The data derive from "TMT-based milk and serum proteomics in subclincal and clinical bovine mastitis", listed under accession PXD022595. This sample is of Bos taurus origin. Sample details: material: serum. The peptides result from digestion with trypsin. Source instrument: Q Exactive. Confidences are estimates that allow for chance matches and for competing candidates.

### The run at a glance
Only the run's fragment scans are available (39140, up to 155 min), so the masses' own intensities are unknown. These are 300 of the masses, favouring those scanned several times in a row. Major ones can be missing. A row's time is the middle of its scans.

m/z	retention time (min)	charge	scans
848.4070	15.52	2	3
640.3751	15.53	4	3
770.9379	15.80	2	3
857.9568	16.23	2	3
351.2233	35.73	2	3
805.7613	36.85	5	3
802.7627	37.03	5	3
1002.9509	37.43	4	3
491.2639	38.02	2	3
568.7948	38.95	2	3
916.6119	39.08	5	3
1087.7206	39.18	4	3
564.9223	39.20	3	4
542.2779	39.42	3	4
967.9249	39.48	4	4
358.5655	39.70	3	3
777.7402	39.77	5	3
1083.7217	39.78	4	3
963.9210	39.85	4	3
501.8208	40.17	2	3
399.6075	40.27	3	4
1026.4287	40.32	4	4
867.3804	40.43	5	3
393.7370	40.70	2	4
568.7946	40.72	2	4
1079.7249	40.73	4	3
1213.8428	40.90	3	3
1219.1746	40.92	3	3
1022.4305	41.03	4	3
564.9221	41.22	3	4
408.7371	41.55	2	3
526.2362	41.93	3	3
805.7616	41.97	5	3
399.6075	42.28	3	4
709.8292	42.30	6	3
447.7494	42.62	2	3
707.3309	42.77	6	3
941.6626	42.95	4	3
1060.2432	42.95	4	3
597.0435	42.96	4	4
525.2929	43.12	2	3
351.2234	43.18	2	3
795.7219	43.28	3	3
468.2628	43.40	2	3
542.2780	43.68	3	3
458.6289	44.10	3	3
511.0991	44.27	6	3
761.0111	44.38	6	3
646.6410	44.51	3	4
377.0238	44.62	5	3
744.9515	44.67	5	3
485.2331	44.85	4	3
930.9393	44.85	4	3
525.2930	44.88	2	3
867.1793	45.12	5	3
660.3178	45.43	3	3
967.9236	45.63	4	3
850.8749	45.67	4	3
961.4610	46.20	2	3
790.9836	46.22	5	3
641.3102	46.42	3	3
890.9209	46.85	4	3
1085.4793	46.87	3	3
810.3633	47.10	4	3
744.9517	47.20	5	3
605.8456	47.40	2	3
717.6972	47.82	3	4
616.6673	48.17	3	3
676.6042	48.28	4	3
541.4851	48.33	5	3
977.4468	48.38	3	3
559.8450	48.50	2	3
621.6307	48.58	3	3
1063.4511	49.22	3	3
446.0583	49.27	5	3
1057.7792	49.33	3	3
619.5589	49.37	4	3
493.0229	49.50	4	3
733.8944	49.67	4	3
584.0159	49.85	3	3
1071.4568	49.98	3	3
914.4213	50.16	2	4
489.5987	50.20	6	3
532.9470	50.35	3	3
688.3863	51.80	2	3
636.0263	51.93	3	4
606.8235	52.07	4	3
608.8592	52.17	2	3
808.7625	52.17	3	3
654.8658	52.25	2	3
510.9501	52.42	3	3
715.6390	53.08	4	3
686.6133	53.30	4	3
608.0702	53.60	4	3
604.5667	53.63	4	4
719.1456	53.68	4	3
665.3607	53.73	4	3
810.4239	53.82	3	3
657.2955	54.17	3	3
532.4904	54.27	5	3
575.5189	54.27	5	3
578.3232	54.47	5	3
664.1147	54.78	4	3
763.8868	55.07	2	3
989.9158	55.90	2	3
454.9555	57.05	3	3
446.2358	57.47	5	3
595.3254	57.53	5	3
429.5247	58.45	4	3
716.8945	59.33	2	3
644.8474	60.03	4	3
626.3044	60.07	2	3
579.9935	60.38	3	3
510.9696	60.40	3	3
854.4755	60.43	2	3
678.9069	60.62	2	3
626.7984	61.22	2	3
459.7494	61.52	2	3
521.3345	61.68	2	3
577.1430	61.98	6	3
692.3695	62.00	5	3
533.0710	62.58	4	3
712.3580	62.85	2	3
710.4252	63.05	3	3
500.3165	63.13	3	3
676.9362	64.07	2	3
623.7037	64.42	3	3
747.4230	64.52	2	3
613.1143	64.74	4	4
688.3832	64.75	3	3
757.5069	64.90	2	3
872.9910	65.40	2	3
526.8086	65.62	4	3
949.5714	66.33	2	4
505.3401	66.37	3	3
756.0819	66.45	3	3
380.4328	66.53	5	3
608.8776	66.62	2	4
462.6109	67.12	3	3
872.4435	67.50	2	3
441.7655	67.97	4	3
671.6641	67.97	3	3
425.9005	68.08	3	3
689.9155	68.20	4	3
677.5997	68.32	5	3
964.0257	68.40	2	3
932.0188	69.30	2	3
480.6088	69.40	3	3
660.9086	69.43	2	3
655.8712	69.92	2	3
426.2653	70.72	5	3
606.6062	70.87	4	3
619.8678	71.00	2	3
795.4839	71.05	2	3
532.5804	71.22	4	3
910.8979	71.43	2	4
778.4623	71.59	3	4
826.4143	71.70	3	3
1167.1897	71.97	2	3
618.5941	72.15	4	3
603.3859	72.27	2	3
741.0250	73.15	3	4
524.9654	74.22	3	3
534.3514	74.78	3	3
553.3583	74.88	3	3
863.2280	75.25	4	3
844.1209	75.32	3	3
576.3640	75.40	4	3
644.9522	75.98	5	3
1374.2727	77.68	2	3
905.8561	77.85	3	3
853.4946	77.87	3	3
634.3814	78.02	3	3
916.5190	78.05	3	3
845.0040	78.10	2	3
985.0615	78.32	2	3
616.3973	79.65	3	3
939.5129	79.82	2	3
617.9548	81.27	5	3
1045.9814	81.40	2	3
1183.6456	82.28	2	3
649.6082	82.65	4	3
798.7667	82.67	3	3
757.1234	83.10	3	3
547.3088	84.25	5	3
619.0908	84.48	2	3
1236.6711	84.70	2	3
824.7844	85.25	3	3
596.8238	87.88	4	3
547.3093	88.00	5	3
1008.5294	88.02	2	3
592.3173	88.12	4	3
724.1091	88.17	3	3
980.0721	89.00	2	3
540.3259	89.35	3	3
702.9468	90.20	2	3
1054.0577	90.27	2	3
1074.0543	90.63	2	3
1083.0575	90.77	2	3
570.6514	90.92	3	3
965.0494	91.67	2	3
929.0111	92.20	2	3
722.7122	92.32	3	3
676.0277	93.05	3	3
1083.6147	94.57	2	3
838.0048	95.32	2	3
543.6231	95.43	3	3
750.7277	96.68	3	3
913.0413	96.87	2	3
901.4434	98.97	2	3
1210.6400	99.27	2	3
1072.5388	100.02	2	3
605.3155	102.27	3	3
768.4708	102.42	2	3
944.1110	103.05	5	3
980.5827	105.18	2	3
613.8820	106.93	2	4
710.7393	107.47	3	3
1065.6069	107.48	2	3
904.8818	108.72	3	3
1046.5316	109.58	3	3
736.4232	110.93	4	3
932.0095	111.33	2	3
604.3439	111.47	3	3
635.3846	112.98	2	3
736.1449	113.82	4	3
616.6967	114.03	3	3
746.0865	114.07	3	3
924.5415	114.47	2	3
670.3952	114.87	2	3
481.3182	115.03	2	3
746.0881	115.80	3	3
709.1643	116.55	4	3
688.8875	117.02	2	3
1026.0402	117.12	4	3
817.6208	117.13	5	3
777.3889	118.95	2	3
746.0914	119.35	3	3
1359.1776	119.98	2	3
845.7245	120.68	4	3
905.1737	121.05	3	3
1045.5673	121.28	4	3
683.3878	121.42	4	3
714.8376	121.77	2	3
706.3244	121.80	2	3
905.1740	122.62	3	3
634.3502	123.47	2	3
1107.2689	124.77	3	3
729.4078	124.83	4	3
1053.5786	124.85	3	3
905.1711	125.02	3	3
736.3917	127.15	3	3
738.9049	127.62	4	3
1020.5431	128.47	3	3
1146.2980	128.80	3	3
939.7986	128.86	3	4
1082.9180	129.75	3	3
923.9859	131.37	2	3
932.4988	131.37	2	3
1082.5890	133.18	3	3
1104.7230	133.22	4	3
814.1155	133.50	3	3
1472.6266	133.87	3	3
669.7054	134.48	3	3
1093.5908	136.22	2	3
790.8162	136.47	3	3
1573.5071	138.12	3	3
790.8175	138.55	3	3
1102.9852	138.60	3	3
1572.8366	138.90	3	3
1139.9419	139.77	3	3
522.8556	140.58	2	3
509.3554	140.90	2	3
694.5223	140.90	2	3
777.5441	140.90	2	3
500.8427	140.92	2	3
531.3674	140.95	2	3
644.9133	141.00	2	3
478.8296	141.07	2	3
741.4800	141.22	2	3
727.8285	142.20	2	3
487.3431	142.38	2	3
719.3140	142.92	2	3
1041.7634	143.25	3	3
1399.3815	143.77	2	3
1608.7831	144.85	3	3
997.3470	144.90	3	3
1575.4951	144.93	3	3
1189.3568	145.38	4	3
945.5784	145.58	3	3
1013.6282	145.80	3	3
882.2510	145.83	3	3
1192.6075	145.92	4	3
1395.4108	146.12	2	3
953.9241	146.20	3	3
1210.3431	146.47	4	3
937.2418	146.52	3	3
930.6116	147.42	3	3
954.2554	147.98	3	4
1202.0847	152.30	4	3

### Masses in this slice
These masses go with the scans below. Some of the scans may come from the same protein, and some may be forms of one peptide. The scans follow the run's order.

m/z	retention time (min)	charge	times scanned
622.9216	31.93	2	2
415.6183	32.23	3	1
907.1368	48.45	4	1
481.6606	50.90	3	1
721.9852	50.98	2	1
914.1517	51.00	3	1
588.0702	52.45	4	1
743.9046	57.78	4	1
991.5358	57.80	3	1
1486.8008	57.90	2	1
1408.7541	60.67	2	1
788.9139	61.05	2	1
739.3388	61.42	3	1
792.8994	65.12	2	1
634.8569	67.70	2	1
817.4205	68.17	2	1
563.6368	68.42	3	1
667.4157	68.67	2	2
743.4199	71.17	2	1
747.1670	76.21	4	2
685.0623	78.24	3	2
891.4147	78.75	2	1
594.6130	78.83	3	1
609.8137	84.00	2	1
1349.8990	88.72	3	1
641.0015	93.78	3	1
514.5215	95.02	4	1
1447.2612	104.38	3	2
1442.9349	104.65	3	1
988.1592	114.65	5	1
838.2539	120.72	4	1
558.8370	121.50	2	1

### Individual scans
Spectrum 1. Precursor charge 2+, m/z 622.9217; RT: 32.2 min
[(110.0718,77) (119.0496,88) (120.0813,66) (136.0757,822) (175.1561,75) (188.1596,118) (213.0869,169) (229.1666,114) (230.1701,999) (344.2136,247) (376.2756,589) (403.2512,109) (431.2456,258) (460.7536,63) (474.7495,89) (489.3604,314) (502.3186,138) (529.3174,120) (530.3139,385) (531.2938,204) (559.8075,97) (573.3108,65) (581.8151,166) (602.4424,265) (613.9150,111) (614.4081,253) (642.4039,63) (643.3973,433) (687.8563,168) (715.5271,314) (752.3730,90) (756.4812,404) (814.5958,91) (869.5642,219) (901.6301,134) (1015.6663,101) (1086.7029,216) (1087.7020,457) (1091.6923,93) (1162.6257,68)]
Explained peaks:
  376.2756 y1
  489.3604 y2
  602.4424 y3
  715.5271 y4
  814.5958 y5
  901.6301 y6
  344.2136 b1
  431.2456 b2
  530.3139 b3
  643.3973 b4
  756.4812 b5
  869.5642 b6
  403.2512 a2
  502.3186 a3
  613.9150 parent-18(2+)
  614.4081 parent-17(2+)
  230.1701 whole tag
Top candidate: (tmt)-NSVLLIK(tmt) [firm]
Protein: Hemopexin (HPX, Q3SZV7)

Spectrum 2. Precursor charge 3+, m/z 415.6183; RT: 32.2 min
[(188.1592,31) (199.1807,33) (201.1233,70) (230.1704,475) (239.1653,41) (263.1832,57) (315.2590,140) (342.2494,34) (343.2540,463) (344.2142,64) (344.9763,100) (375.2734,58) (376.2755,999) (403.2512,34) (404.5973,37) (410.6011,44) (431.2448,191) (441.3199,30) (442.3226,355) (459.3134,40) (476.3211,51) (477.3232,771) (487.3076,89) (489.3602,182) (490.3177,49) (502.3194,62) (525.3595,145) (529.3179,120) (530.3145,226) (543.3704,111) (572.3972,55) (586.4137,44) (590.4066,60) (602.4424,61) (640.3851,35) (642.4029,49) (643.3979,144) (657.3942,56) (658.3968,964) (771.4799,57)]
The same neutral mass as scan 1, in a different charge state and at about the same time. The peaks in common include that scan's b1, b2, b3, b4, y1, y2 and y3.
Explained peaks:
  376.2755 y1
  489.3602 y2
  602.4424 y3
  344.2142 b1
  431.2448 b2
  530.3145 b3
  643.3979 b4
  403.2512 a2
  502.3194 a3
  230.1704 whole tag
Top candidate: (tmt)-NSVLLIK(tmt) [good]
Protein: Hemopexin (HPX, Q3SZV7)

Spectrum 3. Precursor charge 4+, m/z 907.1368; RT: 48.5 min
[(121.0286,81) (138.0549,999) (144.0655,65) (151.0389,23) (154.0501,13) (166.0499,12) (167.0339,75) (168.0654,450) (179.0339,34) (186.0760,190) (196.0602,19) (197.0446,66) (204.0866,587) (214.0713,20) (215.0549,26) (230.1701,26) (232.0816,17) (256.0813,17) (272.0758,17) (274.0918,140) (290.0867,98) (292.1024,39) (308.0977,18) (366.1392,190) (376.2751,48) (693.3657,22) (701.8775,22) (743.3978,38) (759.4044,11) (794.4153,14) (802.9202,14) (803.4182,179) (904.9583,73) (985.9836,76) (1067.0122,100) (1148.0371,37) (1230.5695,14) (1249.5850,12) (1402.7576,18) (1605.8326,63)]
Explained peaks:
  376.2751 y1
  759.4044 y4
  138.0549 HexNAc fragment
  144.0655 HexNAc fragment
  168.0654 HexNAc-2H2O
  186.0760 HexNAc-H2O
  204.0866 HexNAc
  274.0918 NeuAc-H2O
  290.0867 NeuGc-H2O
  292.1024 NeuAc
  308.0977 NeuGc
  366.1392 HexHexNAc
  701.8775 Y0(2+)
  803.4182 Y1(2+)
  904.9583 Y2(2+)
  985.9836 Y3(2+)
  1067.0122 Y4(2+)
  1148.0371 Y5(2+)
  1402.7576 Y0
  1605.8326 Y1
  230.1701 whole tag
Top candidate: (tmt)-N(HexNAc4Hex5NeuAc1NeuGc1)ATQHMDK(tmt) picked at isotope +2 [good]
Protein: Hemopexin (HPX, Q3SZV7)

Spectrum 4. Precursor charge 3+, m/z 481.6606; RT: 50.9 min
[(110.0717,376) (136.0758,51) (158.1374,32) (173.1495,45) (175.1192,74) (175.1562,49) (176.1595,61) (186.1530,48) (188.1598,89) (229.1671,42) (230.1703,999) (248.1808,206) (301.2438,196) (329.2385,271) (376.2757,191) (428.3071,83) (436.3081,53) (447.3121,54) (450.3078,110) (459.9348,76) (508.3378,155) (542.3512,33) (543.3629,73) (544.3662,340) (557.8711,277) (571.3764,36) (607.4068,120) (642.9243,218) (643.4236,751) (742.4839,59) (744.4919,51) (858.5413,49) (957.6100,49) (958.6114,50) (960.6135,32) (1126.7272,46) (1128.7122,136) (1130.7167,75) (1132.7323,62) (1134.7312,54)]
Explained peaks:
  376.2757 y1
  447.3121 y2
  544.3662 y3
  508.3378 y6(2+)
  557.8711 y7(2+)
  329.2385 b1
  428.3071 b2
  542.3512 b4
  450.3078 b5(2+)
  301.2438 a1
  571.3764 internal VGGK(tmt)
  230.1703 whole tag
Top candidate: (tmt)-VVGGK(tmt)PAK(tmt) [firm]
Protein: Complement factor I (CFI, A0A3Q1MIF4)

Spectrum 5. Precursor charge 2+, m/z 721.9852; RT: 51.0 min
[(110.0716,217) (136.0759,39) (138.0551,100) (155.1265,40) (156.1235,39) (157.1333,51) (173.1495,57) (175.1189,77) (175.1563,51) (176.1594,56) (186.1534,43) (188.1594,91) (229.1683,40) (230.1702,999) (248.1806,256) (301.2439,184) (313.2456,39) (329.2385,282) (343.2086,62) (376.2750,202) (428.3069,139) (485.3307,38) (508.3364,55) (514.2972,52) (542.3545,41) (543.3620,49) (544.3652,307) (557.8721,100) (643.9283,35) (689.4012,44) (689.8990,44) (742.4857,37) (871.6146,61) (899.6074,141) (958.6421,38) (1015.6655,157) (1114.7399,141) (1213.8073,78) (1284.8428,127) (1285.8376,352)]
The same neutral mass as scan 4, at another charge and at about the same time. The peaks in common include scan 4's b1, b2, b4, y1, y3, y6(2+) and y7(2+).
Explained peaks:
  376.2750 y1
  544.3652 y3
  958.6421 y5
  1015.6655 y6
  508.3364 y6(2+)
  1114.7399 y7
  557.8721 y7(2+)
  329.2385 b1
  428.3069 b2
  485.3307 b3
  542.3545 b4
  899.6074 b5
  301.2439 a1
  871.6146 a5
  230.1702 whole tag
Top candidate: (tmt)-VVGGK(tmt)PAK(tmt) [firm]
Protein: Complement factor I (CFI, A0A3Q1MIF4)

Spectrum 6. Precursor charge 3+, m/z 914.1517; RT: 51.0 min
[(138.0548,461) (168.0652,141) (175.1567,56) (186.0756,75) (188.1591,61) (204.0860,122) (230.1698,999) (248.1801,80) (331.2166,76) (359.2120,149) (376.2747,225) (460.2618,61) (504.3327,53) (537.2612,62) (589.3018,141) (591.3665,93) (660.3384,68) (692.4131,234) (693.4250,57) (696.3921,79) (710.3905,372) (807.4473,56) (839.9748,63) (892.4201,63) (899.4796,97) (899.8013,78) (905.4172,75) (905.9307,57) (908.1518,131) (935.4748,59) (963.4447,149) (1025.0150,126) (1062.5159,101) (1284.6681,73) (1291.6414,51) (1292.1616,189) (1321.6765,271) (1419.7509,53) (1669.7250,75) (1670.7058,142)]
Explained peaks:
  376.2747 y1
  504.3327 y2
  591.3665 y3
  692.4131 y4
  807.4473 y5
  1321.6765 y10
  839.9748 y11(2+)
  359.2120 b1
  460.2618 b2
  589.3018 b3
  660.3384 b4
  963.4447 b7
  1062.5159 b8
  710.3905 b9(2+)
  1025.0150 b15(2+)
  331.2166 a1
  908.1518 parent-18(3+)
  230.1698 whole tag
Top candidate: (tmt)-ETEASSEVK(tmt)PTSTQDTSQK(tmt) [firm]
Protein: Complement factor I (CFI, A0A3Q1MIF4)

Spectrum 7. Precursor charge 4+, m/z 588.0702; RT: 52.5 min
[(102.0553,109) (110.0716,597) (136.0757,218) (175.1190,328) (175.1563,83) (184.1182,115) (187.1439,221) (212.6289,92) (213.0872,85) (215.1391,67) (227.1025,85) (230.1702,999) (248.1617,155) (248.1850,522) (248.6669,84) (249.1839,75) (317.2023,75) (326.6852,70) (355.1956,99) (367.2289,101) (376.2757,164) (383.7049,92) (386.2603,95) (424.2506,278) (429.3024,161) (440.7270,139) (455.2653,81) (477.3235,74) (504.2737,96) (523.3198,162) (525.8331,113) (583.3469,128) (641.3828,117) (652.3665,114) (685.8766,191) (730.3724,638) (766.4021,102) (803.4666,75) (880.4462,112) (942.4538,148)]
Explained peaks:
  175.1190 y1
  504.2737 y4
  730.3724 y6
  942.4538 y8
  685.8766 y10(2+)
  367.2289 b1
  184.1182 b1(2+)
  424.2506 b2
  212.6289 b2(2+)
  523.3198 b3
  652.3665 b4
  326.6852 b4(2+)
  355.1956 b5(2+)
  766.4021 b6
  383.7049 b6(2+)
  880.4462 b7
  440.7270 b7(2+)
  213.0872 internal PD
  227.1025 internal PE
  429.3024 internal AK(tmt)
  641.3828 internal AK(tmt)PD
  102.0553 E immonium
  110.0716 H immonium
  230.1702 whole tag
Top candidate: (tmt)-HGVEGGNVAK(tmt)PDPEVTER [firm]
Protein: Hemopexin (HPX, Q3SZV7)

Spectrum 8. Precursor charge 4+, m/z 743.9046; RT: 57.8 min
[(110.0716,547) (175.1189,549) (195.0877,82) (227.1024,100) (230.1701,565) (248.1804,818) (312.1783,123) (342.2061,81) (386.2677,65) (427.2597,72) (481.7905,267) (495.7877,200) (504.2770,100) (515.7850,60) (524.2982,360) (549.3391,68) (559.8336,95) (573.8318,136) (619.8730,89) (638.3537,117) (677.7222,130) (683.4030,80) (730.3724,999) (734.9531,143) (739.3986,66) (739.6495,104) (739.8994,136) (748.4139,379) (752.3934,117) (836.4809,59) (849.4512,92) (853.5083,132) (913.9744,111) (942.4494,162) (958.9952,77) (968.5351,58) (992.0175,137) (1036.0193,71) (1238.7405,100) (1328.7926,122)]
Against scan 7, this peptide measures about 623.34 Da heavier. Recurring here: that scan's y1, y4, y6 and y8. Moved by the same mass, divided by the ion's charge: that scan's b1(2+) to 495.7877 (b7(2+) here), b2(2+) to 524.2982 (b8(2+) here), b4(2+) to 638.3537 (b10(2+) here), b7(2+) to 752.3934 (b13(2+) here).
Explained peaks:
  175.1189 y1
  504.2770 y4
  730.3724 y6
  942.4494 y8
  849.4512 y14(2+)
  913.9744 y15(2+)
  992.0175 y17(2+)
  386.2677 b1
  683.4030 b4
  342.2061 b4(2+)
  853.5083 b6
  427.2597 b6(2+)
  495.7877 b7(2+)
  524.2982 b8(2+)
  573.8318 b9(2+)
  638.3537 b10(2+)
  752.3934 b13(2+)
  677.7222 b16(3+)
  748.4139 b18(3+)
  836.4809 b6-17
  515.7850 b8-17(2+)
  739.3986 parent-18(4+)
  739.6495 parent-17(4+)
  195.0877 internal GH
  227.1024 internal PE
  110.0716 H immonium
  230.1701 whole tag
  739.8994 parent-17(4+) isotope
Top candidate: (tmt)-RAPELGHGVEGGNVAK(tmt)PDPEVTER [firm]
Protein: Hemopexin (HPX, Q3SZV7)

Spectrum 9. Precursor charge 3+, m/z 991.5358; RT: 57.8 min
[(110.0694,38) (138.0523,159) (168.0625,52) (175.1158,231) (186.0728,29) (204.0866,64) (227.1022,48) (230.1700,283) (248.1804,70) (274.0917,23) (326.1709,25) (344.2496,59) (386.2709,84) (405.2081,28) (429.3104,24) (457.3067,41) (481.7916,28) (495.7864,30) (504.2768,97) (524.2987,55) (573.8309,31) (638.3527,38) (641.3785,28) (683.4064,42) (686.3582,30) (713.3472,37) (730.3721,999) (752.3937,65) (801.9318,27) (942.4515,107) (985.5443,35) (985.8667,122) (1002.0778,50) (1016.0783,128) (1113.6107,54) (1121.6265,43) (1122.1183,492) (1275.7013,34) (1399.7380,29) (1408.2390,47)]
The same neutral mass as scan 8, at another charge and at about the same time. The peaks in common include that scan's b8(2+), b9(2+), b10(2+), b13(2+), y1, y4, y6 and y8.
Explained peaks:
  175.1158 y1
  405.2081 y3
  504.2768 y4
  730.3721 y6
  942.4515 y8
  386.2709 b1
  457.3067 b2
  683.4064 b4
  495.7864 b7(2+)
  524.2987 b8(2+)
  573.8309 b9(2+)
  1275.7013 b10
  638.3527 b10(2+)
  752.3937 b13(2+)
  801.9318 b14(2+)
  1016.0783 b16(2+)
  1122.1183 b18(2+)
  1399.7380 b23(2+)
  713.3472 y6-17
  1113.6107 b18-17(2+)
  429.3104 a2
  985.8667 parent-17(3+)
  227.1022 internal PE
  326.1709 internal PEV
  641.3785 internal AK(tmt)PD
  110.0694 H immonium
  230.1700 whole tag
Top candidate: (tmt)-RAPELGHGVEGGNVAK(tmt)PDPEVTER [firm]
Protein: Hemopexin (HPX, Q3SZV7)

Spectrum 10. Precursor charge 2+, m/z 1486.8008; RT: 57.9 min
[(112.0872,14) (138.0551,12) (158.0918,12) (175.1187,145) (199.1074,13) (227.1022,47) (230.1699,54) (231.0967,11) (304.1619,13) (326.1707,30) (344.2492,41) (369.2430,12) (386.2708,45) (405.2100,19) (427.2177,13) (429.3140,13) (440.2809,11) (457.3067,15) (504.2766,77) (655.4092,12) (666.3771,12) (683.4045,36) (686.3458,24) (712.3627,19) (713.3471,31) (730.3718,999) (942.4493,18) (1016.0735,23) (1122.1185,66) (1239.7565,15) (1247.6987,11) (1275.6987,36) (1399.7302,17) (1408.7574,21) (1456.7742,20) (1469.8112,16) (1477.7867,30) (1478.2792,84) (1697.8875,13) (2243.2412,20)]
Same neutral mass as scan 9, at another charge and at about the same time. Shared peaks include scan 9's b16(2+), b18(2+), b23(2+), y1, y3, y4, y6 and y8.
Explained peaks:
  175.1187 y1
  304.1619 y2
  405.2100 y3
  504.2766 y4
  730.3718 y6
  942.4493 y8
  1469.8112 y11
  1697.8875 y14
  386.2708 b1
  457.3067 b2
  683.4045 b4
  1275.6987 b10
  1016.0735 b16(2+)
  2243.2412 b18
  1122.1185 b18(2+)
  1399.7302 b23(2+)
  158.0918 y1-17
  712.3627 y6-18
  713.3471 y6-17
  440.2809 b2-17
  666.3771 b4-17
  429.3140 a2
  655.4092 a4
  1247.6987 a10
  1477.7867 parent-18(2+)
  1478.2792 parent-17(2+)
  199.1074 internal PE-28
  227.1022 internal PE
  231.0967 internal TE
  326.1707 internal PEV
  427.2177 internal PEVT
  112.0872 R-17 immonium
  230.1699 whole tag
Top candidate: (tmt)-RAPELGHGVEGGNVAK(tmt)PDPEVTER [good]
Protein: Hemopexin (HPX, Q3SZV7)

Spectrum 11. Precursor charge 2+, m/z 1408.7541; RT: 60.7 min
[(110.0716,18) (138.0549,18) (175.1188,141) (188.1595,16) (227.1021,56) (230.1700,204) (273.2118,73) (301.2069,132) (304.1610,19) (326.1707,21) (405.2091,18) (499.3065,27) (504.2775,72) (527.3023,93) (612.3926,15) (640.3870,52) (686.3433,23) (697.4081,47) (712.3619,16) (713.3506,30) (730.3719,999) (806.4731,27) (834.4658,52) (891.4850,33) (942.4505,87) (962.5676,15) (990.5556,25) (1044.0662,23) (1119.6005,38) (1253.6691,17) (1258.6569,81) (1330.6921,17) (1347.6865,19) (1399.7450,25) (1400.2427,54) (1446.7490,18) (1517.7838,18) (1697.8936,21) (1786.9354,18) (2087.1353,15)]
Against scan 9, the neutral mass is about 156.09 Da lighter. The peaks in common include scan 9's y1, y3, y4, y6 and y8. Moved by the same mass, divided by the ion's charge: scan 9's b2 to 301.2069 (b1 here), b4 to 527.3023 (b3 here), b10 to 1119.6005 (b9 here), b18(2+) to 1044.0662 (b17(2+) here).
Explained peaks:
  175.1188 y1
  304.1610 y2
  405.2091 y3
  504.2775 y4
  730.3719 y6
  942.4505 y8
  1697.8936 y14
  1258.6569 y22(2+)
  301.2069 b1
  527.3023 b3
  640.3870 b4
  697.4081 b5
  834.4658 b6
  891.4850 b7
  990.5556 b8
  1119.6005 b9
  1347.6865 b12
  1446.7490 b13
  1517.7838 b14
  2087.1353 b17
  1044.0662 b17(2+)
  712.3619 y6-18
  713.3506 y6-17
  273.2118 a1
  499.3065 a3
  612.3926 a4
  806.4731 a6
  1399.7450 parent-18(2+)
  1400.2427 parent-17(2+)
  227.1021 internal PE
  326.1707 internal PEV
  110.0716 H immonium
  230.1700 whole tag
Top candidate: (tmt)-APELGHGVEGGNVAK(tmt)PDPEVTER [firm]
Protein: Hemopexin (HPX, Q3SZV7)

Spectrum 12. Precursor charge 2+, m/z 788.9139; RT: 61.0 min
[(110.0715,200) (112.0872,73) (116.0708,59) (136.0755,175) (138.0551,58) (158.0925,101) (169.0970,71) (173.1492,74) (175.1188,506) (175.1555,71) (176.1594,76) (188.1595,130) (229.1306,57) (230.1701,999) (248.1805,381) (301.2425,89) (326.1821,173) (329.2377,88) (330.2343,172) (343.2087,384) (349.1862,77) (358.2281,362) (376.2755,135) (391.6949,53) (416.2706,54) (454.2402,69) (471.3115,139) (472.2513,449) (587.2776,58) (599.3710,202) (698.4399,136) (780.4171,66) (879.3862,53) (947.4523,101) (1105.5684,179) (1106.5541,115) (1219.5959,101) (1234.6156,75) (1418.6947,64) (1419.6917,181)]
Explained peaks:
  175.1188 y1
  343.2087 y3
  472.2513 y4
  587.2776 y5
  879.3862 y7
  1219.5959 y10
  358.2281 b1
  471.3115 b2
  599.3710 b3
  698.4399 b4
  1105.5684 b7
  1234.6156 b8
  158.0925 y1-17
  229.1306 y2-17
  326.1821 y3-17
  454.2402 y4-18
  330.2343 a1
  169.0970 internal PA
  112.0872 R-17 immonium
  136.0755 Y immonium
  230.1701 whole tag
Top candidate: (tmt)-QIQVYEDEPAR [firm]
Protein: Interleukin-1 receptor accessory protein (IL1RAP, A0A3Q1MKU4)

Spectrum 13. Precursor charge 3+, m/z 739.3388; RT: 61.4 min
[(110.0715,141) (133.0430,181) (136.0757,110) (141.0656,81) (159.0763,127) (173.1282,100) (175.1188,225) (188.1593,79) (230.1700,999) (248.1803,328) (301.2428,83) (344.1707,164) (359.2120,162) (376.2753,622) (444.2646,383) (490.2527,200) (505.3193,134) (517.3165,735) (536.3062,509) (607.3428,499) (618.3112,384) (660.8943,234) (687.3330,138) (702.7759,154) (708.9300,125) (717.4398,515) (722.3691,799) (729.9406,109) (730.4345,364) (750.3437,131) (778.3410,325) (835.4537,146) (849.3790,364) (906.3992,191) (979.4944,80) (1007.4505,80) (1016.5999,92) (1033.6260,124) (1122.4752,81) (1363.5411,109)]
Explained peaks:
  376.2753 y1
  536.3062 y2
  607.3428 y3
  722.3691 y4
  835.4537 y5
  359.2120 b1
  490.2527 b2
  618.3112 b3
  778.3410 b4
  849.3790 b5
  906.3992 b6
  1007.4505 b7
  1122.4752 b8
  1363.5411 b11-18
  750.3437 a4
  141.0656 internal GT-18
  159.0763 internal GT
  133.0430 C(cam) immonium
  230.1700 whole tag
Top candidate: (tmt)-EMQC(cam)AGTDDGSIDAC(cam)K(tmt) [firm]
Protein: Complement factor I (CFI, A0A3Q1MIF4)

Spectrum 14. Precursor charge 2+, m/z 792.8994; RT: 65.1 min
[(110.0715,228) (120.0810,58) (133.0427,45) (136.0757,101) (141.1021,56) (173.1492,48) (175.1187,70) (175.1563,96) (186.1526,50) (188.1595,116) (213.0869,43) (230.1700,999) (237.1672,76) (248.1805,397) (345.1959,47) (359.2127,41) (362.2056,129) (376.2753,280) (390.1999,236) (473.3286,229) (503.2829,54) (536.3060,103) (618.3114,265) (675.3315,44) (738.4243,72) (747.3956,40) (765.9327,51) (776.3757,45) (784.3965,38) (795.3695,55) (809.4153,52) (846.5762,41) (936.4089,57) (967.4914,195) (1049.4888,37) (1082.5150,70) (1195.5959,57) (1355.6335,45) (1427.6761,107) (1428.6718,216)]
Explained peaks:
  376.2753 y1
  536.3060 y2
  809.4153 y4
  967.4914 y6
  1082.5150 y7
  1195.5959 y8
  390.1999 b1
  503.2829 b2
  618.3114 b3
  675.3315 b4
  776.3757 b5
  936.4089 b6
  1049.4888 b7
  362.2056 a1
  133.0427 C(cam) immonium
  230.1700 whole tag
Top candidate: (tmt)-C(cam)IDGTC(cam)LC(cam)K(tmt) [firm]
Protein: Complement factor I (CFI, A0A3Q1MIF4)

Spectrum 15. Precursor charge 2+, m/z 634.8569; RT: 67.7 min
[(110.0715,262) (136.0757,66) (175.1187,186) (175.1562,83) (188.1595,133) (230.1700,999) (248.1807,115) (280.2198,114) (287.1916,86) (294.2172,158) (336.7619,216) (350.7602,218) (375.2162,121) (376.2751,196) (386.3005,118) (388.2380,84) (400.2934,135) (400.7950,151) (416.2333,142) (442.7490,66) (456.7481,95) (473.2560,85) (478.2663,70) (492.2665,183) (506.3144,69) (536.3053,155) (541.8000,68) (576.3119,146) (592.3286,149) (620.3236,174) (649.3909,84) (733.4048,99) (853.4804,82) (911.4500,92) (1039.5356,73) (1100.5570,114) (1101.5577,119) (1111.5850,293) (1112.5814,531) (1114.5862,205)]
Explained peaks:
  376.2751 y1
  536.3053 y2
  649.3909 y3
  853.4804 y5
  287.1916 b1
  416.2333 b2
  473.2560 b3
  620.3236 b4
  733.4048 b5
  388.2380 a2
  592.3286 a4
  230.1700 whole tag
Top candidate: (tmt)-GEGFLC(cam)K(tmt) [firm]
Protein: Complement factor I (CFI, A0A3Q1MIF4)

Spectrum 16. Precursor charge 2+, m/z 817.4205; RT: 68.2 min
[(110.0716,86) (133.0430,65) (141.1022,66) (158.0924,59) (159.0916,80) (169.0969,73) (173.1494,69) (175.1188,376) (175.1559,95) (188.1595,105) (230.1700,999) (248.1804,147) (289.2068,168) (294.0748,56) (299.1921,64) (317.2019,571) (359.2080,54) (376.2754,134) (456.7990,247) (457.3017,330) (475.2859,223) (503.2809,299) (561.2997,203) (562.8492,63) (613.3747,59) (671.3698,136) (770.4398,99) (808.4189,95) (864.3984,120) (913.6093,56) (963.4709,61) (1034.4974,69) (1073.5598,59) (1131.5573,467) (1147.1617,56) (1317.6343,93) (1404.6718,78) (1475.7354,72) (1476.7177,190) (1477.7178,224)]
Explained peaks:
  175.1188 y1
  864.3984 y8
  963.4709 y9
  1034.4974 y10
  1131.5573 y11
  1317.6343 y12
  317.2019 b1
  503.2809 b2
  671.3698 b4
  770.4398 b5
  158.0924 y1-17
  289.2068 a1
  475.2859 a2
  808.4189 parent-18(2+)
  141.1022 internal PA-28
  169.0969 internal PA
  133.0430 C(cam) immonium
  159.0916 W immonium
  230.1700 whole tag
Top candidate: (tmt)-SWPAVGNC(cam)SSAIR [firm]
Protein: Hemopexin (HPX, Q3SZV7)

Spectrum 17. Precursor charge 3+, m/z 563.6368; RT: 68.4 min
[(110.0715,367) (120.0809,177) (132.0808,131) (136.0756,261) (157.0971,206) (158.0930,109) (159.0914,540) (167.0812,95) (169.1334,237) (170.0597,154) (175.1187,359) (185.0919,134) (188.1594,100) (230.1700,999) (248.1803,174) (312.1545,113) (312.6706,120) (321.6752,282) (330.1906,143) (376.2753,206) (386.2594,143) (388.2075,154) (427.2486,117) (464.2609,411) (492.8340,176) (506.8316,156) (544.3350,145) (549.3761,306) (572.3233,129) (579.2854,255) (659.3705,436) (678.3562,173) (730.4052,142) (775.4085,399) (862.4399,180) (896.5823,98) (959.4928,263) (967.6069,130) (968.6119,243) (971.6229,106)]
Explained peaks:
  175.1187 y1
  464.2609 y4
  579.2854 y5
  678.3562 y6
  775.4085 y7
  388.2075 y7(2+)
  862.4399 y8
  959.4928 y9
  659.3705 b3
  330.1906 b3(2+)
  730.4052 b4
  158.0930 y1-17
  321.6752 b3-17(2+)
  157.0971 internal PS-28
  167.0812 internal PS-18
  185.0919 internal PS
  312.1545 internal PVD
  120.0809 F immonium
  159.0914 W immonium
  230.1700 whole tag
Top candidate: WK(tmt)DAPSPVDAAFR [firm]
Protein: Hemopexin (HPX, Q3SZV7)

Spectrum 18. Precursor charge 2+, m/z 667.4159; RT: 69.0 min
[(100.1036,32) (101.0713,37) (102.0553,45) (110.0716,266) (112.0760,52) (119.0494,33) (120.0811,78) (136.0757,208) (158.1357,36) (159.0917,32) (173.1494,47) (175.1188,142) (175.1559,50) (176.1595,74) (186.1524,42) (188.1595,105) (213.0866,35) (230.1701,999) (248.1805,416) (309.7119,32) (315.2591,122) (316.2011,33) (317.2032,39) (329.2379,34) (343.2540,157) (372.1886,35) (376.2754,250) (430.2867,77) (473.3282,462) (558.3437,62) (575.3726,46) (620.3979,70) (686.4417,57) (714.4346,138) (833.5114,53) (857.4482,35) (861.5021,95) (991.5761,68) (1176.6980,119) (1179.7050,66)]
Explained peaks:
  376.2754 y1
  473.3282 y2
  620.3979 y3
  991.5761 y6
  343.2540 b1
  430.2867 b2
  558.3437 b3
  315.2591 a1
  101.0713 Q immonium
  120.0811 F immonium
  230.1701 whole tag
Top candidate: (tmt)-LSQRFPK(tmt) [good]
Protein: Albumin (ALB, P02768, Homo sapiens), a common contaminant

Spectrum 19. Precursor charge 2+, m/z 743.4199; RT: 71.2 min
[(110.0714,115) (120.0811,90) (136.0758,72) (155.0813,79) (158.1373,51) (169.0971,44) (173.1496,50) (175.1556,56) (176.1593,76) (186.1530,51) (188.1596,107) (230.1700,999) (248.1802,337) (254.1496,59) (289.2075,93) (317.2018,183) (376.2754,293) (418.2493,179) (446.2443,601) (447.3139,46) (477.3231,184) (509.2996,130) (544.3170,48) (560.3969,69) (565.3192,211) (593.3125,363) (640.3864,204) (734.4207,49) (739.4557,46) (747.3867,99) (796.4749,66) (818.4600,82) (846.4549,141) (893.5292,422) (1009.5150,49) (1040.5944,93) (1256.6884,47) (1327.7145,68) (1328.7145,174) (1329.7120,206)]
Explained peaks:
  376.2754 y1
  477.3231 y2
  640.3864 y3
  739.4557 y4
  796.4749 y5
  893.5292 y6
  1040.5944 y7
  317.2018 b1
  446.2443 b2
  593.3125 b3
  747.3867 b5
  846.4549 b6
  1009.5150 b7
  289.2075 a1
  418.2493 a2
  565.3192 a3
  818.4600 a6
  734.4207 parent-18(2+)
  155.0813 internal PG
  254.1496 internal PGV
  120.0811 F immonium
  136.0758 Y immonium
  230.1700 whole tag
Top candidate: (tmt)-SEFPGVYTK(tmt) [firm]
Protein: Complement factor I (CFI, A0A3Q1MIF4)

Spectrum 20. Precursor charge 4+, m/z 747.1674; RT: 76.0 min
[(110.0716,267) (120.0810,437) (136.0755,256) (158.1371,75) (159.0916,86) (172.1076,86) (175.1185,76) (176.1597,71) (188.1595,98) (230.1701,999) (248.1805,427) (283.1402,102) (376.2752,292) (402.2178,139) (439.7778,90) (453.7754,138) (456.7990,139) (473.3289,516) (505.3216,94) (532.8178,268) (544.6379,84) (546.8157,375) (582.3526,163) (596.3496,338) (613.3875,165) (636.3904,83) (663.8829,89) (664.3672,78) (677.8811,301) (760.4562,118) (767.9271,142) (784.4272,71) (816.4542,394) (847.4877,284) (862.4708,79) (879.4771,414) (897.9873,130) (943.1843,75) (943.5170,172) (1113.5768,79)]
Explained peaks:
  376.2752 y1
  473.3289 y2
  636.3904 y3
  767.9271 y9(2+)
  816.4542 y10(2+)
  544.6379 y10(3+)
  897.9873 y11(2+)
  402.2178 b2
  453.7754 b4(2+)
  546.8157 b5(2+)
  596.3496 b6(2+)
  677.8811 b7(2+)
  120.0810 F immonium
  136.0755 Y immonium
  159.0916 W immonium
  230.1701 whole tag
Top candidate: (tmt)-GDK(tmt)FWVYPPEK(tmt)GEEYPK(tmt) [firm]
Protein: Hemopexin (HPX, Q3SZV7)

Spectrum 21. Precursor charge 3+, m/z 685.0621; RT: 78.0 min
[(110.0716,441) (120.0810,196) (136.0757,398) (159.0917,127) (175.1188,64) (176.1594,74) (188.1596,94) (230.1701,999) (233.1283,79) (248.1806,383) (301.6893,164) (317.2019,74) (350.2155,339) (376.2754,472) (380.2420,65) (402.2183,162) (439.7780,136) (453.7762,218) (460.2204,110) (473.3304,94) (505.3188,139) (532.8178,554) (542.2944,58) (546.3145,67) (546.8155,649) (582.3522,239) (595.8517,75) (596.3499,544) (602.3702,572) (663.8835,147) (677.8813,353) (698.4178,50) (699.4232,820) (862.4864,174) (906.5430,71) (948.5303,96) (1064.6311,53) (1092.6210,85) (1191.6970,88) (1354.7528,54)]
Relative to scan 20, this peptide measures about 932.48 Da lighter. Recurring here: scan 20's b2, b4(2+), b5(2+), b6(2+), b7(2+) and y1. Shifted by that mass, divided by the ion's charge: scan 20's y9(2+) to 301.6893 (y3(2+) here), y10(2+) to 350.2155 (y4(2+) here).
Explained peaks:
  376.2754 y1
  505.3188 y2
  602.3702 y3
  301.6893 y3(2+)
  699.4232 y4
  350.2155 y4(2+)
  862.4864 y5
  402.2183 b2
  380.2420 b3(2+)
  906.5430 b4
  453.7762 b4(2+)
  1092.6210 b5
  546.8155 b5(2+)
  1191.6970 b6
  596.3499 b6(2+)
  1354.7528 b7
  677.8813 b7(2+)
  1064.6311 a5
  120.0810 F immonium
  136.0757 Y immonium
  159.0917 W immonium
  230.1701 whole tag
Top candidate: (tmt)-GDK(tmt)FWVYPPEK(tmt) [firm]
Protein: Hemopexin (HPX, Q3SZV7)

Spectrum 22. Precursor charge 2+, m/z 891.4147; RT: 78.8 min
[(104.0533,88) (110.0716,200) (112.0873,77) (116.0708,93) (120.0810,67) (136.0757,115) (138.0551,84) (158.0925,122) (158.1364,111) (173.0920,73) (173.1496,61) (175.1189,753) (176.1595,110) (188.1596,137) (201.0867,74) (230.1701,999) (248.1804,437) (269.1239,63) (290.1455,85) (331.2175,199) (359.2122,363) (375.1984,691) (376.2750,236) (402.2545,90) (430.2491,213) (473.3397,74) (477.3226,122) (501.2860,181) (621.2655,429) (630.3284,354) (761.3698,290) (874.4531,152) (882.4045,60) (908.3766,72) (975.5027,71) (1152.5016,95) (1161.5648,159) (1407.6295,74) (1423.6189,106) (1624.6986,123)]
Explained peaks:
  175.1189 y1
  375.1984 y3
  621.2655 y5
  908.3766 y8
  1152.5016 y10
  1423.6189 y13
  359.2122 b1
  430.2491 b2
  501.2860 b3
  630.3284 b4
  761.3698 b5
  874.4531 b6
  975.5027 b7
  1161.5648 b9
  1407.6295 b11
  158.0925 y1-17
  331.2175 a1
  402.2545 a2
  882.4045 parent-18(2+)
  173.0920 internal TA
  201.0867 internal AE
  104.0533 M immonium
  112.0873 R-17 immonium
  230.1701 whole tag
Top candidate: (tmt)-EAAEMLTADMDAER [firm]
Protein: Complement factor I (CFI, A0A3Q1MIF4)

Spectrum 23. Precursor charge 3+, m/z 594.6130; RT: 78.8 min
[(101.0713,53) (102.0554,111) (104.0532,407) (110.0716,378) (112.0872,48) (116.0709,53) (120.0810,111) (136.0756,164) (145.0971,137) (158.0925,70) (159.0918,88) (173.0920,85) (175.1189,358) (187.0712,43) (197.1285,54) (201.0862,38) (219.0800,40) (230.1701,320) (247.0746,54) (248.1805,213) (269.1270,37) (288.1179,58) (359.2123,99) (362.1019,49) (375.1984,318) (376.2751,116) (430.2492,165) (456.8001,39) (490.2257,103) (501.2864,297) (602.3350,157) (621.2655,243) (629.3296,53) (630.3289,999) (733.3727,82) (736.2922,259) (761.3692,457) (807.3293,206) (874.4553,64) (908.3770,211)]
Same neutral mass as scan 22, at another charge and at about the same time. The peaks in common include scan 22's b3, b4, b5, b6, y1, y3, y5 and y8.
Explained peaks:
  175.1189 y1
  375.1984 y3
  490.2257 y4
  621.2655 y5
  736.2922 y6
  807.3293 y7
  908.3770 y8
  359.2123 b1
  430.2492 b2
  501.2864 b3
  630.3289 b4
  761.3692 b5
  874.4553 b6
  158.0925 y1-17
  602.3350 a4
  733.3727 a5
  145.0971 internal TA-28
  173.0920 internal TA
  187.0712 internal AD
  201.0862 internal AE
  219.0800 internal DM-28
  247.0746 internal DM
  288.1179 internal TAD
  362.1019 internal DMD
  102.0554 E immonium
  104.0532 M immonium
  112.0872 R-17 immonium
  230.1701 whole tag
Top candidate: (tmt)-EAAEMLTADMDAER [firm]
Protein: Complement factor I (CFI, A0A3Q1MIF4)

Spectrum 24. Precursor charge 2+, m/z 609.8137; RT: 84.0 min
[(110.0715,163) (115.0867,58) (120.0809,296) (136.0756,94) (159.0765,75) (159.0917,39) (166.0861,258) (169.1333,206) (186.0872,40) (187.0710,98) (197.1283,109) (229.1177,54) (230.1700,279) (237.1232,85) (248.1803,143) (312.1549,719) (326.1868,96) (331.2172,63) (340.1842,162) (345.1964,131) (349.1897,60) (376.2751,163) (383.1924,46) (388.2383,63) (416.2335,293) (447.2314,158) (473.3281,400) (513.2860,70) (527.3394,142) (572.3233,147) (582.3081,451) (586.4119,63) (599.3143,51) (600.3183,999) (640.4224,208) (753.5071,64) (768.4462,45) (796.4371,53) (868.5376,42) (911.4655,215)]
Explained peaks:
  166.0861 y1
  237.1232 y2
  345.1964 b1
  416.2335 b2
  513.2860 b3
  600.3183 b4
  796.4371 b6
  911.4655 b7
  582.3081 b4-18
  388.2383 a2
  572.3233 a4
  768.4462 a6
  159.0765 internal DA-28
  169.1333 internal PV-28
  187.0710 internal DA
  197.1283 internal PV
  312.1549 internal PVD
  383.1924 internal PVDA
  120.0809 F immonium
  230.1700 whole tag
Top candidate: (tmt)-DAPSPVDAAF [firm]
Protein: Hemopexin (HPX, Q3SZV7)

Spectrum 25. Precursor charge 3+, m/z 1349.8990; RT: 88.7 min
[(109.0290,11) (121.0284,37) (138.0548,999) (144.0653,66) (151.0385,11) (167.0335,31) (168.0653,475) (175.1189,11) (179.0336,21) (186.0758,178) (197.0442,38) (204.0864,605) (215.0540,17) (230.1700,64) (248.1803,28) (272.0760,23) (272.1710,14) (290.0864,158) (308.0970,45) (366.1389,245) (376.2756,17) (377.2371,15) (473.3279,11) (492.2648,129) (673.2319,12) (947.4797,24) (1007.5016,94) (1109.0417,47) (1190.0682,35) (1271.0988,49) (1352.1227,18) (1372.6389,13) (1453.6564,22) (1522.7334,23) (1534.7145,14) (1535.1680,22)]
Explained peaks:
  175.1189 y1
  272.1710 y2
  377.2371 b1
  492.2648 b2
  1522.7334 b12-17
  138.0548 HexNAc fragment
  144.0653 HexNAc fragment
  168.0653 HexNAc-2H2O
  186.0758 HexNAc-H2O
  204.0864 HexNAc
  290.0864 NeuGc-H2O
  308.0970 NeuGc
  366.1389 HexHexNAc
  1007.5016 Y1(2+)
  1109.0417 Y2(2+)
  1190.0682 Y3(2+)
  1271.0988 Y4(2+)
  1352.1227 Y5(2+)
  230.1700 whole tag
Top candidate: (tmt)-FDPVTGEVN(HexNAc4Hex5NeuGc2)STYPR [good]
Protein: Hemopexin (HPX, Q3SZV7)

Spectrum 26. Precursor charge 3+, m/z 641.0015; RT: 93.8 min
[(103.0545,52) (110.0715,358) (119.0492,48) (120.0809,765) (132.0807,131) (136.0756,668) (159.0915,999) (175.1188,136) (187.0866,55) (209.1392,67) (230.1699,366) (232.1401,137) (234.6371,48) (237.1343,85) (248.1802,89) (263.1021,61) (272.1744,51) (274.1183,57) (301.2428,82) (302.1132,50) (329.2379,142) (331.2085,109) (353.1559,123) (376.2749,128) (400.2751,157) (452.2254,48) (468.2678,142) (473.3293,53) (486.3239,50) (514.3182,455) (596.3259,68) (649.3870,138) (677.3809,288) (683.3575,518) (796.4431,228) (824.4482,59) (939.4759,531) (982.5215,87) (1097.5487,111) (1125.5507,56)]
Explained peaks:
  175.1188 y1
  232.1401 y2
  331.2085 y3
  468.2678 y4
  234.6371 y4(2+)
  596.3259 y5
  683.3575 y6
  796.4431 y7
  982.5215 y8
  1097.5487 y9
  329.2379 b1
  400.2751 b2
  514.3182 b3
  677.3809 b4
  824.4482 b5
  939.4759 b6
  1125.5507 b7
  301.2428 a1
  486.3239 a3
  649.3870 a4
  209.1392 internal HV-28
  237.1343 internal HV
  263.1021 internal FD
  274.1183 internal DW-28
  302.1132 internal DW
  353.1559 internal SQH
  452.2254 internal SQHV
  110.0715 H immonium
  120.0809 F immonium
  136.0756 Y immonium
  159.0915 W immonium
  230.1699 whole tag
Top candidate: (tmt)-VANYFDWISQHVGR [firm]
Protein: Complement factor I (CFI, A0A3Q1MIF4)

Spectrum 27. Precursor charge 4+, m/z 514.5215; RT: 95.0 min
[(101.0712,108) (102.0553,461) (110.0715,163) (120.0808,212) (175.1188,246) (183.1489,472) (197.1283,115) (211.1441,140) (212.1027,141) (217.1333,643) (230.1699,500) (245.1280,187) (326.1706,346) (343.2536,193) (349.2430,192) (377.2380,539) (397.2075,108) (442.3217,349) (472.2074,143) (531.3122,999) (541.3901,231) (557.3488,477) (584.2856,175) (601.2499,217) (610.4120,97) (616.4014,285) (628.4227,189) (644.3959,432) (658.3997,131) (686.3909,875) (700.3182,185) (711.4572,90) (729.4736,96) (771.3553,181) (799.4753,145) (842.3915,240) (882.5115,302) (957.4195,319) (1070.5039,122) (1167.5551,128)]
Explained peaks:
  175.1188 y1
  472.2074 y3
  601.2499 y4
  700.3182 y5
  771.3553 y6
  842.3915 y7
  957.4195 y8
  1070.5039 y9
  1167.5551 y10
  584.2856 y10(2+)
  377.2380 b1
  531.3122 b3
  644.3959 b4
  349.2430 a1
  616.4014 a4
  183.1489 internal IP-28
  211.1441 internal IP
  217.1333 internal PF-28
  245.1280 internal PF
  326.1706 internal PLD
  397.2075 internal PLDA
  102.0553 E immonium
  110.0715 H immonium
  120.0808 F immonium
  230.1699 whole tag
Top candidate: (tmt)-FPGIPFPLDAAVEC(cam)HR [firm]
Protein: Hemopexin (HPX, Q3SZV7)

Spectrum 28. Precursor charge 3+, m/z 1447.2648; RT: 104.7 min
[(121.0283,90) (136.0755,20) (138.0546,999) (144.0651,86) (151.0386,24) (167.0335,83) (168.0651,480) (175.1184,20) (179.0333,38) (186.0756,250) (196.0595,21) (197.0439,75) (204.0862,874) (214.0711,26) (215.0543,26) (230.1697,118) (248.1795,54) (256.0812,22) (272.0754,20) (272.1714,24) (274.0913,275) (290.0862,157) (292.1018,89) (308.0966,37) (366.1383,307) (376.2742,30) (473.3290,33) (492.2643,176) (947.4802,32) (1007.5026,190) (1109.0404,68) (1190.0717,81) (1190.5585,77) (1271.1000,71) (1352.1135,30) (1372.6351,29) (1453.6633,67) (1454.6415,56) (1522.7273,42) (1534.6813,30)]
Explained peaks:
  175.1184 y1
  272.1714 y2
  492.2643 b2
  1522.7273 b12-17
  138.0546 HexNAc fragment
  144.0651 HexNAc fragment
  168.0651 HexNAc-2H2O
  186.0756 HexNAc-H2O
  204.0862 HexNAc
  274.0913 NeuAc-H2O
  290.0862 NeuGc-H2O
  292.1018 NeuAc
  308.0966 NeuGc
  366.1383 HexHexNAc
  1007.5026 Y1(2+)
  1109.0404 Y2(2+)
  1190.0717 Y3(2+)
  1271.1000 Y4(2+)
  1352.1135 Y5(2+)
  136.0755 Y immonium
  230.1697 whole tag
Top candidate: (tmt)-FDPVTGEVN(HexNAc4Hex5NeuAc1NeuGc2)STYPR picked at isotope +1 [good]
Protein: Hemopexin (HPX, Q3SZV7)

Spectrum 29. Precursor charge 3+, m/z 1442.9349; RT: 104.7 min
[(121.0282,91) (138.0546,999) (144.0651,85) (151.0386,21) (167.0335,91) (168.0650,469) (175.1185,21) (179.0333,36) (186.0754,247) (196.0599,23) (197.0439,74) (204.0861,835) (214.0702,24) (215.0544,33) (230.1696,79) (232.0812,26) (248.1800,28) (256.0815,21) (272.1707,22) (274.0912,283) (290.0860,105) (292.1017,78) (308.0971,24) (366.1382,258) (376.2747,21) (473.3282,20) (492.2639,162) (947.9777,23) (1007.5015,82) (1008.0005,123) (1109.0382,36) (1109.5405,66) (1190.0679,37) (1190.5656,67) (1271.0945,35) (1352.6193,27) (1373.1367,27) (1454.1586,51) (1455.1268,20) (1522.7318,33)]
Explained peaks:
  175.1185 y1
  272.1707 y2
  492.2639 b2
  1522.7318 b12-17
  138.0546 HexNAc fragment
  144.0651 HexNAc fragment
  168.0650 HexNAc-2H2O
  186.0754 HexNAc-H2O
  204.0861 HexNAc
  366.1382 HexHexNAc
  1007.5015 Y1(2+)
  1109.0382 Y2(2+)
  1190.0679 Y3(2+)
  1271.0945 Y4(2+)
  230.1696 whole tag
  1008.0005 Y1(2+) isotope
  1109.5405 Y2(2+) isotope
  1190.5656 Y3(2+) isotope
Top candidate: (tmt)-FDPVTGEVNSTYPR, glycosylated (about 2515 Da of glycan, composition uncertain), taking the precursor as the M+1 isotope peak [good]
Protein: Hemopexin (HPX, Q3SZV7)

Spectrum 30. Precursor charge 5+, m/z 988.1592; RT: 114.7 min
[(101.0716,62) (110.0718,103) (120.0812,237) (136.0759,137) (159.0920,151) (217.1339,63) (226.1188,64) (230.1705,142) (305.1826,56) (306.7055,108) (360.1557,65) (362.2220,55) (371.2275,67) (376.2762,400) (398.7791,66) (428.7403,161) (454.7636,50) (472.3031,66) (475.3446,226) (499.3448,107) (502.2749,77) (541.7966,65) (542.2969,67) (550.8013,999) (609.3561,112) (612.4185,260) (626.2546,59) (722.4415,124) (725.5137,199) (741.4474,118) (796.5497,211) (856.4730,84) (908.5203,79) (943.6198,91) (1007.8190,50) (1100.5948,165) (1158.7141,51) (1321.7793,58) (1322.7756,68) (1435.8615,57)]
Explained peaks:
  609.3561 b3
  305.1826 b3(2+)
  722.4415 b4
  908.5203 b5
  454.7636 b5(2+)
  101.0716 Q immonium
  110.0718 H immonium
  120.0812 F immonium
  136.0759 Y immonium
  159.0920 W immonium
  230.1705 whole tag
Top candidate: (tmt)-IEHLWPQGPSTVDAAFLWDK(tmt)K(tmt)LYLIQGTQVYIFLTR picked at isotope +2 [tentative]
Protein: Hemopexin (HPX, Q3SZV7), if the peptide is right

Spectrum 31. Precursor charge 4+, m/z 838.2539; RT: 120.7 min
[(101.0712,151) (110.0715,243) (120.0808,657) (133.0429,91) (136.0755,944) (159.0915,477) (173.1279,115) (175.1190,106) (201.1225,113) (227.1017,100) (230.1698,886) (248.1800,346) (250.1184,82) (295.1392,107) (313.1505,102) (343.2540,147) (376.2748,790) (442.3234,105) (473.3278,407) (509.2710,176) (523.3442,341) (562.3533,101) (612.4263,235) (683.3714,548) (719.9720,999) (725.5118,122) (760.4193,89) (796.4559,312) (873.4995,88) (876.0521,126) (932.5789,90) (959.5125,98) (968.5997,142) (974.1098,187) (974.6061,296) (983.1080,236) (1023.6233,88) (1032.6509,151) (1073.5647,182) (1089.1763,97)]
Explained peaks:
  376.2748 y1
  523.3442 y2
  683.3714 y3
  796.4559 y4
  959.5125 y5
  1073.5647 y6
  343.2540 b1
  442.3234 b2
  612.4263 b4
  725.5118 b5
  968.5997 b7
  719.9720 b9(2+)
  876.0521 b12(2+)
  932.5789 b13(2+)
  983.1080 b14(2+)
  1032.6509 b15(2+)
  1089.1763 b16(2+)
  974.1098 b14-18(2+)
  974.6061 b14-17(2+)
  1023.6233 b15-18(2+)
  173.1279 internal TV-28
  201.1225 internal TV
  295.1392 internal PNT-18
  313.1505 internal PNT
  101.0712 Q immonium
  120.0808 F immonium
  133.0429 C(cam) immonium
  136.0755 Y immonium
  230.1698 whole tag
Top candidate: (tmt)-IVGLIQDLK(tmt)PNTITVLVNYLC(cam)FK(tmt) picked at isotope +1 [firm]
Protein: Thyroxine-binding globulin (SERPINA7, Q9TT36)

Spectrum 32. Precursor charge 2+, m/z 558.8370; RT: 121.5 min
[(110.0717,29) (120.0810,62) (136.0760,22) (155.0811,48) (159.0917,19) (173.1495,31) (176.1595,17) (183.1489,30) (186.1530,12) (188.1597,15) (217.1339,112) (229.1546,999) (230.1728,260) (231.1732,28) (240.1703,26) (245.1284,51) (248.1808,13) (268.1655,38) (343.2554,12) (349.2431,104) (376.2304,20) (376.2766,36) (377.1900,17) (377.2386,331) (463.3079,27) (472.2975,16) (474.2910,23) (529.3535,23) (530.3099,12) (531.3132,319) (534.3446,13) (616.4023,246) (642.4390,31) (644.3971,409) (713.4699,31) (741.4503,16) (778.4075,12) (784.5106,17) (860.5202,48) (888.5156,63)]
Against scan 27, the neutral mass is about 938.40 Da lighter. The peaks in common include that scan's b1, b3 and b4. Moved by the same mass: that scan's y10 to 229.1546 (y2 here).
Explained peaks:
  229.1546 y2
  377.2386 b1
  474.2910 b2
  531.3132 b3
  644.3971 b4
  741.4503 b5
  888.5156 b6
  349.2431 a1
  616.4023 a4
  860.5202 a6
  155.0811 internal PG
  217.1339 internal PF-28
  245.1284 internal PF
  268.1655 internal PGI
  120.0810 F immonium
Top candidate: (tmt)-FPGIPFPL [firm]
Protein: Hemopexin (HPX, Q3SZV7)

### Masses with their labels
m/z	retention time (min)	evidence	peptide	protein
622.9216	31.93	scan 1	(tmt)-NSVLLIK(tmt)	HPX
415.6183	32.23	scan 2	(tmt)-NSVLLIK(tmt)	HPX
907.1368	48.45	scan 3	(tmt)-N(HexNAc4Hex5NeuAc1NeuGc1)ATQHMDK(tmt) picked at isotope +2	HPX
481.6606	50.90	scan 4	(tmt)-VVGGK(tmt)PAK(tmt)	CFI
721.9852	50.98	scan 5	(tmt)-VVGGK(tmt)PAK(tmt)	CFI
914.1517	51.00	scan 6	(tmt)-ETEASSEVK(tmt)PTSTQDTSQK(tmt)	CFI
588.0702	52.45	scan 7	(tmt)-HGVEGGNVAK(tmt)PDPEVTER	HPX
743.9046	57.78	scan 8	(tmt)-RAPELGHGVEGGNVAK(tmt)PDPEVTER	HPX
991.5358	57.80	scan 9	(tmt)-RAPELGHGVEGGNVAK(tmt)PDPEVTER	HPX
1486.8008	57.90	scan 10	(tmt)-RAPELGHGVEGGNVAK(tmt)PDPEVTER	HPX
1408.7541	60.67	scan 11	(tmt)-APELGHGVEGGNVAK(tmt)PDPEVTER	HPX
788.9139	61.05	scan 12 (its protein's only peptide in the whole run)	(tmt)-QIQVYEDEPAR	IL1RAP (rests on one peptide)
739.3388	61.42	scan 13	(tmt)-EMQC(cam)AGTDDGSIDAC(cam)K(tmt)	CFI
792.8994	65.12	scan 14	(tmt)-C(cam)IDGTC(cam)LC(cam)K(tmt)	CFI
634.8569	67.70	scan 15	(tmt)-GEGFLC(cam)K(tmt)	CFI
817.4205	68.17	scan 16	(tmt)-SWPAVGNC(cam)SSAIR	HPX
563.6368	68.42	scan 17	WK(tmt)DAPSPVDAAFR	HPX
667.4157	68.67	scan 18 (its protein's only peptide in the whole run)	(tmt)-LSQRFPK(tmt)	ALB of Homo sapiens, a contaminant (rests on one peptide)
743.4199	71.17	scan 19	(tmt)-SEFPGVYTK(tmt)	CFI
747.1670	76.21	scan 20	(tmt)-GDK(tmt)FWVYPPEK(tmt)GEEYPK(tmt)	HPX
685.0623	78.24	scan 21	(tmt)-GDK(tmt)FWVYPPEK(tmt)	HPX
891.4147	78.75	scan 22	(tmt)-EAAEMLTADMDAER	CFI
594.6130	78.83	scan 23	(tmt)-EAAEMLTADMDAER	CFI
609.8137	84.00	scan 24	(tmt)-DAPSPVDAAF	HPX
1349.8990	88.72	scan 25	(tmt)-FDPVTGEVN(HexNAc4Hex5NeuGc2)STYPR	HPX
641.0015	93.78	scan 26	(tmt)-VANYFDWISQHVGR	CFI
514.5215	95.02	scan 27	(tmt)-FPGIPFPLDAAVEC(cam)HR	HPX
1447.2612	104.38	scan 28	(tmt)-FDPVTGEVN(HexNAc4Hex5NeuAc1NeuGc2)STYPR picked at isotope +1	HPX
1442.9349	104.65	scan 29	(tmt)-FDPVTGEVNSTYPR, glycosylated (about 2515 Da of glycan, composition uncertain), taking the precursor as the M+1 isotope peak	HPX
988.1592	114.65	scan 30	(tmt)-IEHLWPQGPSTVDAAFLWDK(tmt)K(tmt)LYLIQGTQVYIFLTR picked at isotope +2 (uncertain)	HPX, if the peptide is right
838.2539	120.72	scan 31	(tmt)-IVGLIQDLK(tmt)PNTITVLVNYLC(cam)FK(tmt) picked at isotope +1	SERPINA7
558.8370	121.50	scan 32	(tmt)-FPGIPFPL	HPX

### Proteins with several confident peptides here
- Scans 1, 2, 3, 7, 8, 9, 10, 11, 16, 17, 20, 21, 24, 25, 27, 28, 29 and 32: 13 peptides of Hemopexin (HPX, Q3SZV7). These scans cover residues 28-51, 92-104, 108-131, 137-152, 182-194, 210-223 and 241-248 of its 459 residues. Scan 30 may belong here too.
- Scans 4, 5, 6, 13, 14, 15, 19, 22, 23 and 26: 8 peptides of Complement factor I (CFI, A0A3Q1MIF4). These scans cover residues 47-65, 93-101, 296-302, 338-351, 376-383, 542-557 and 588-610 of its 618 residues.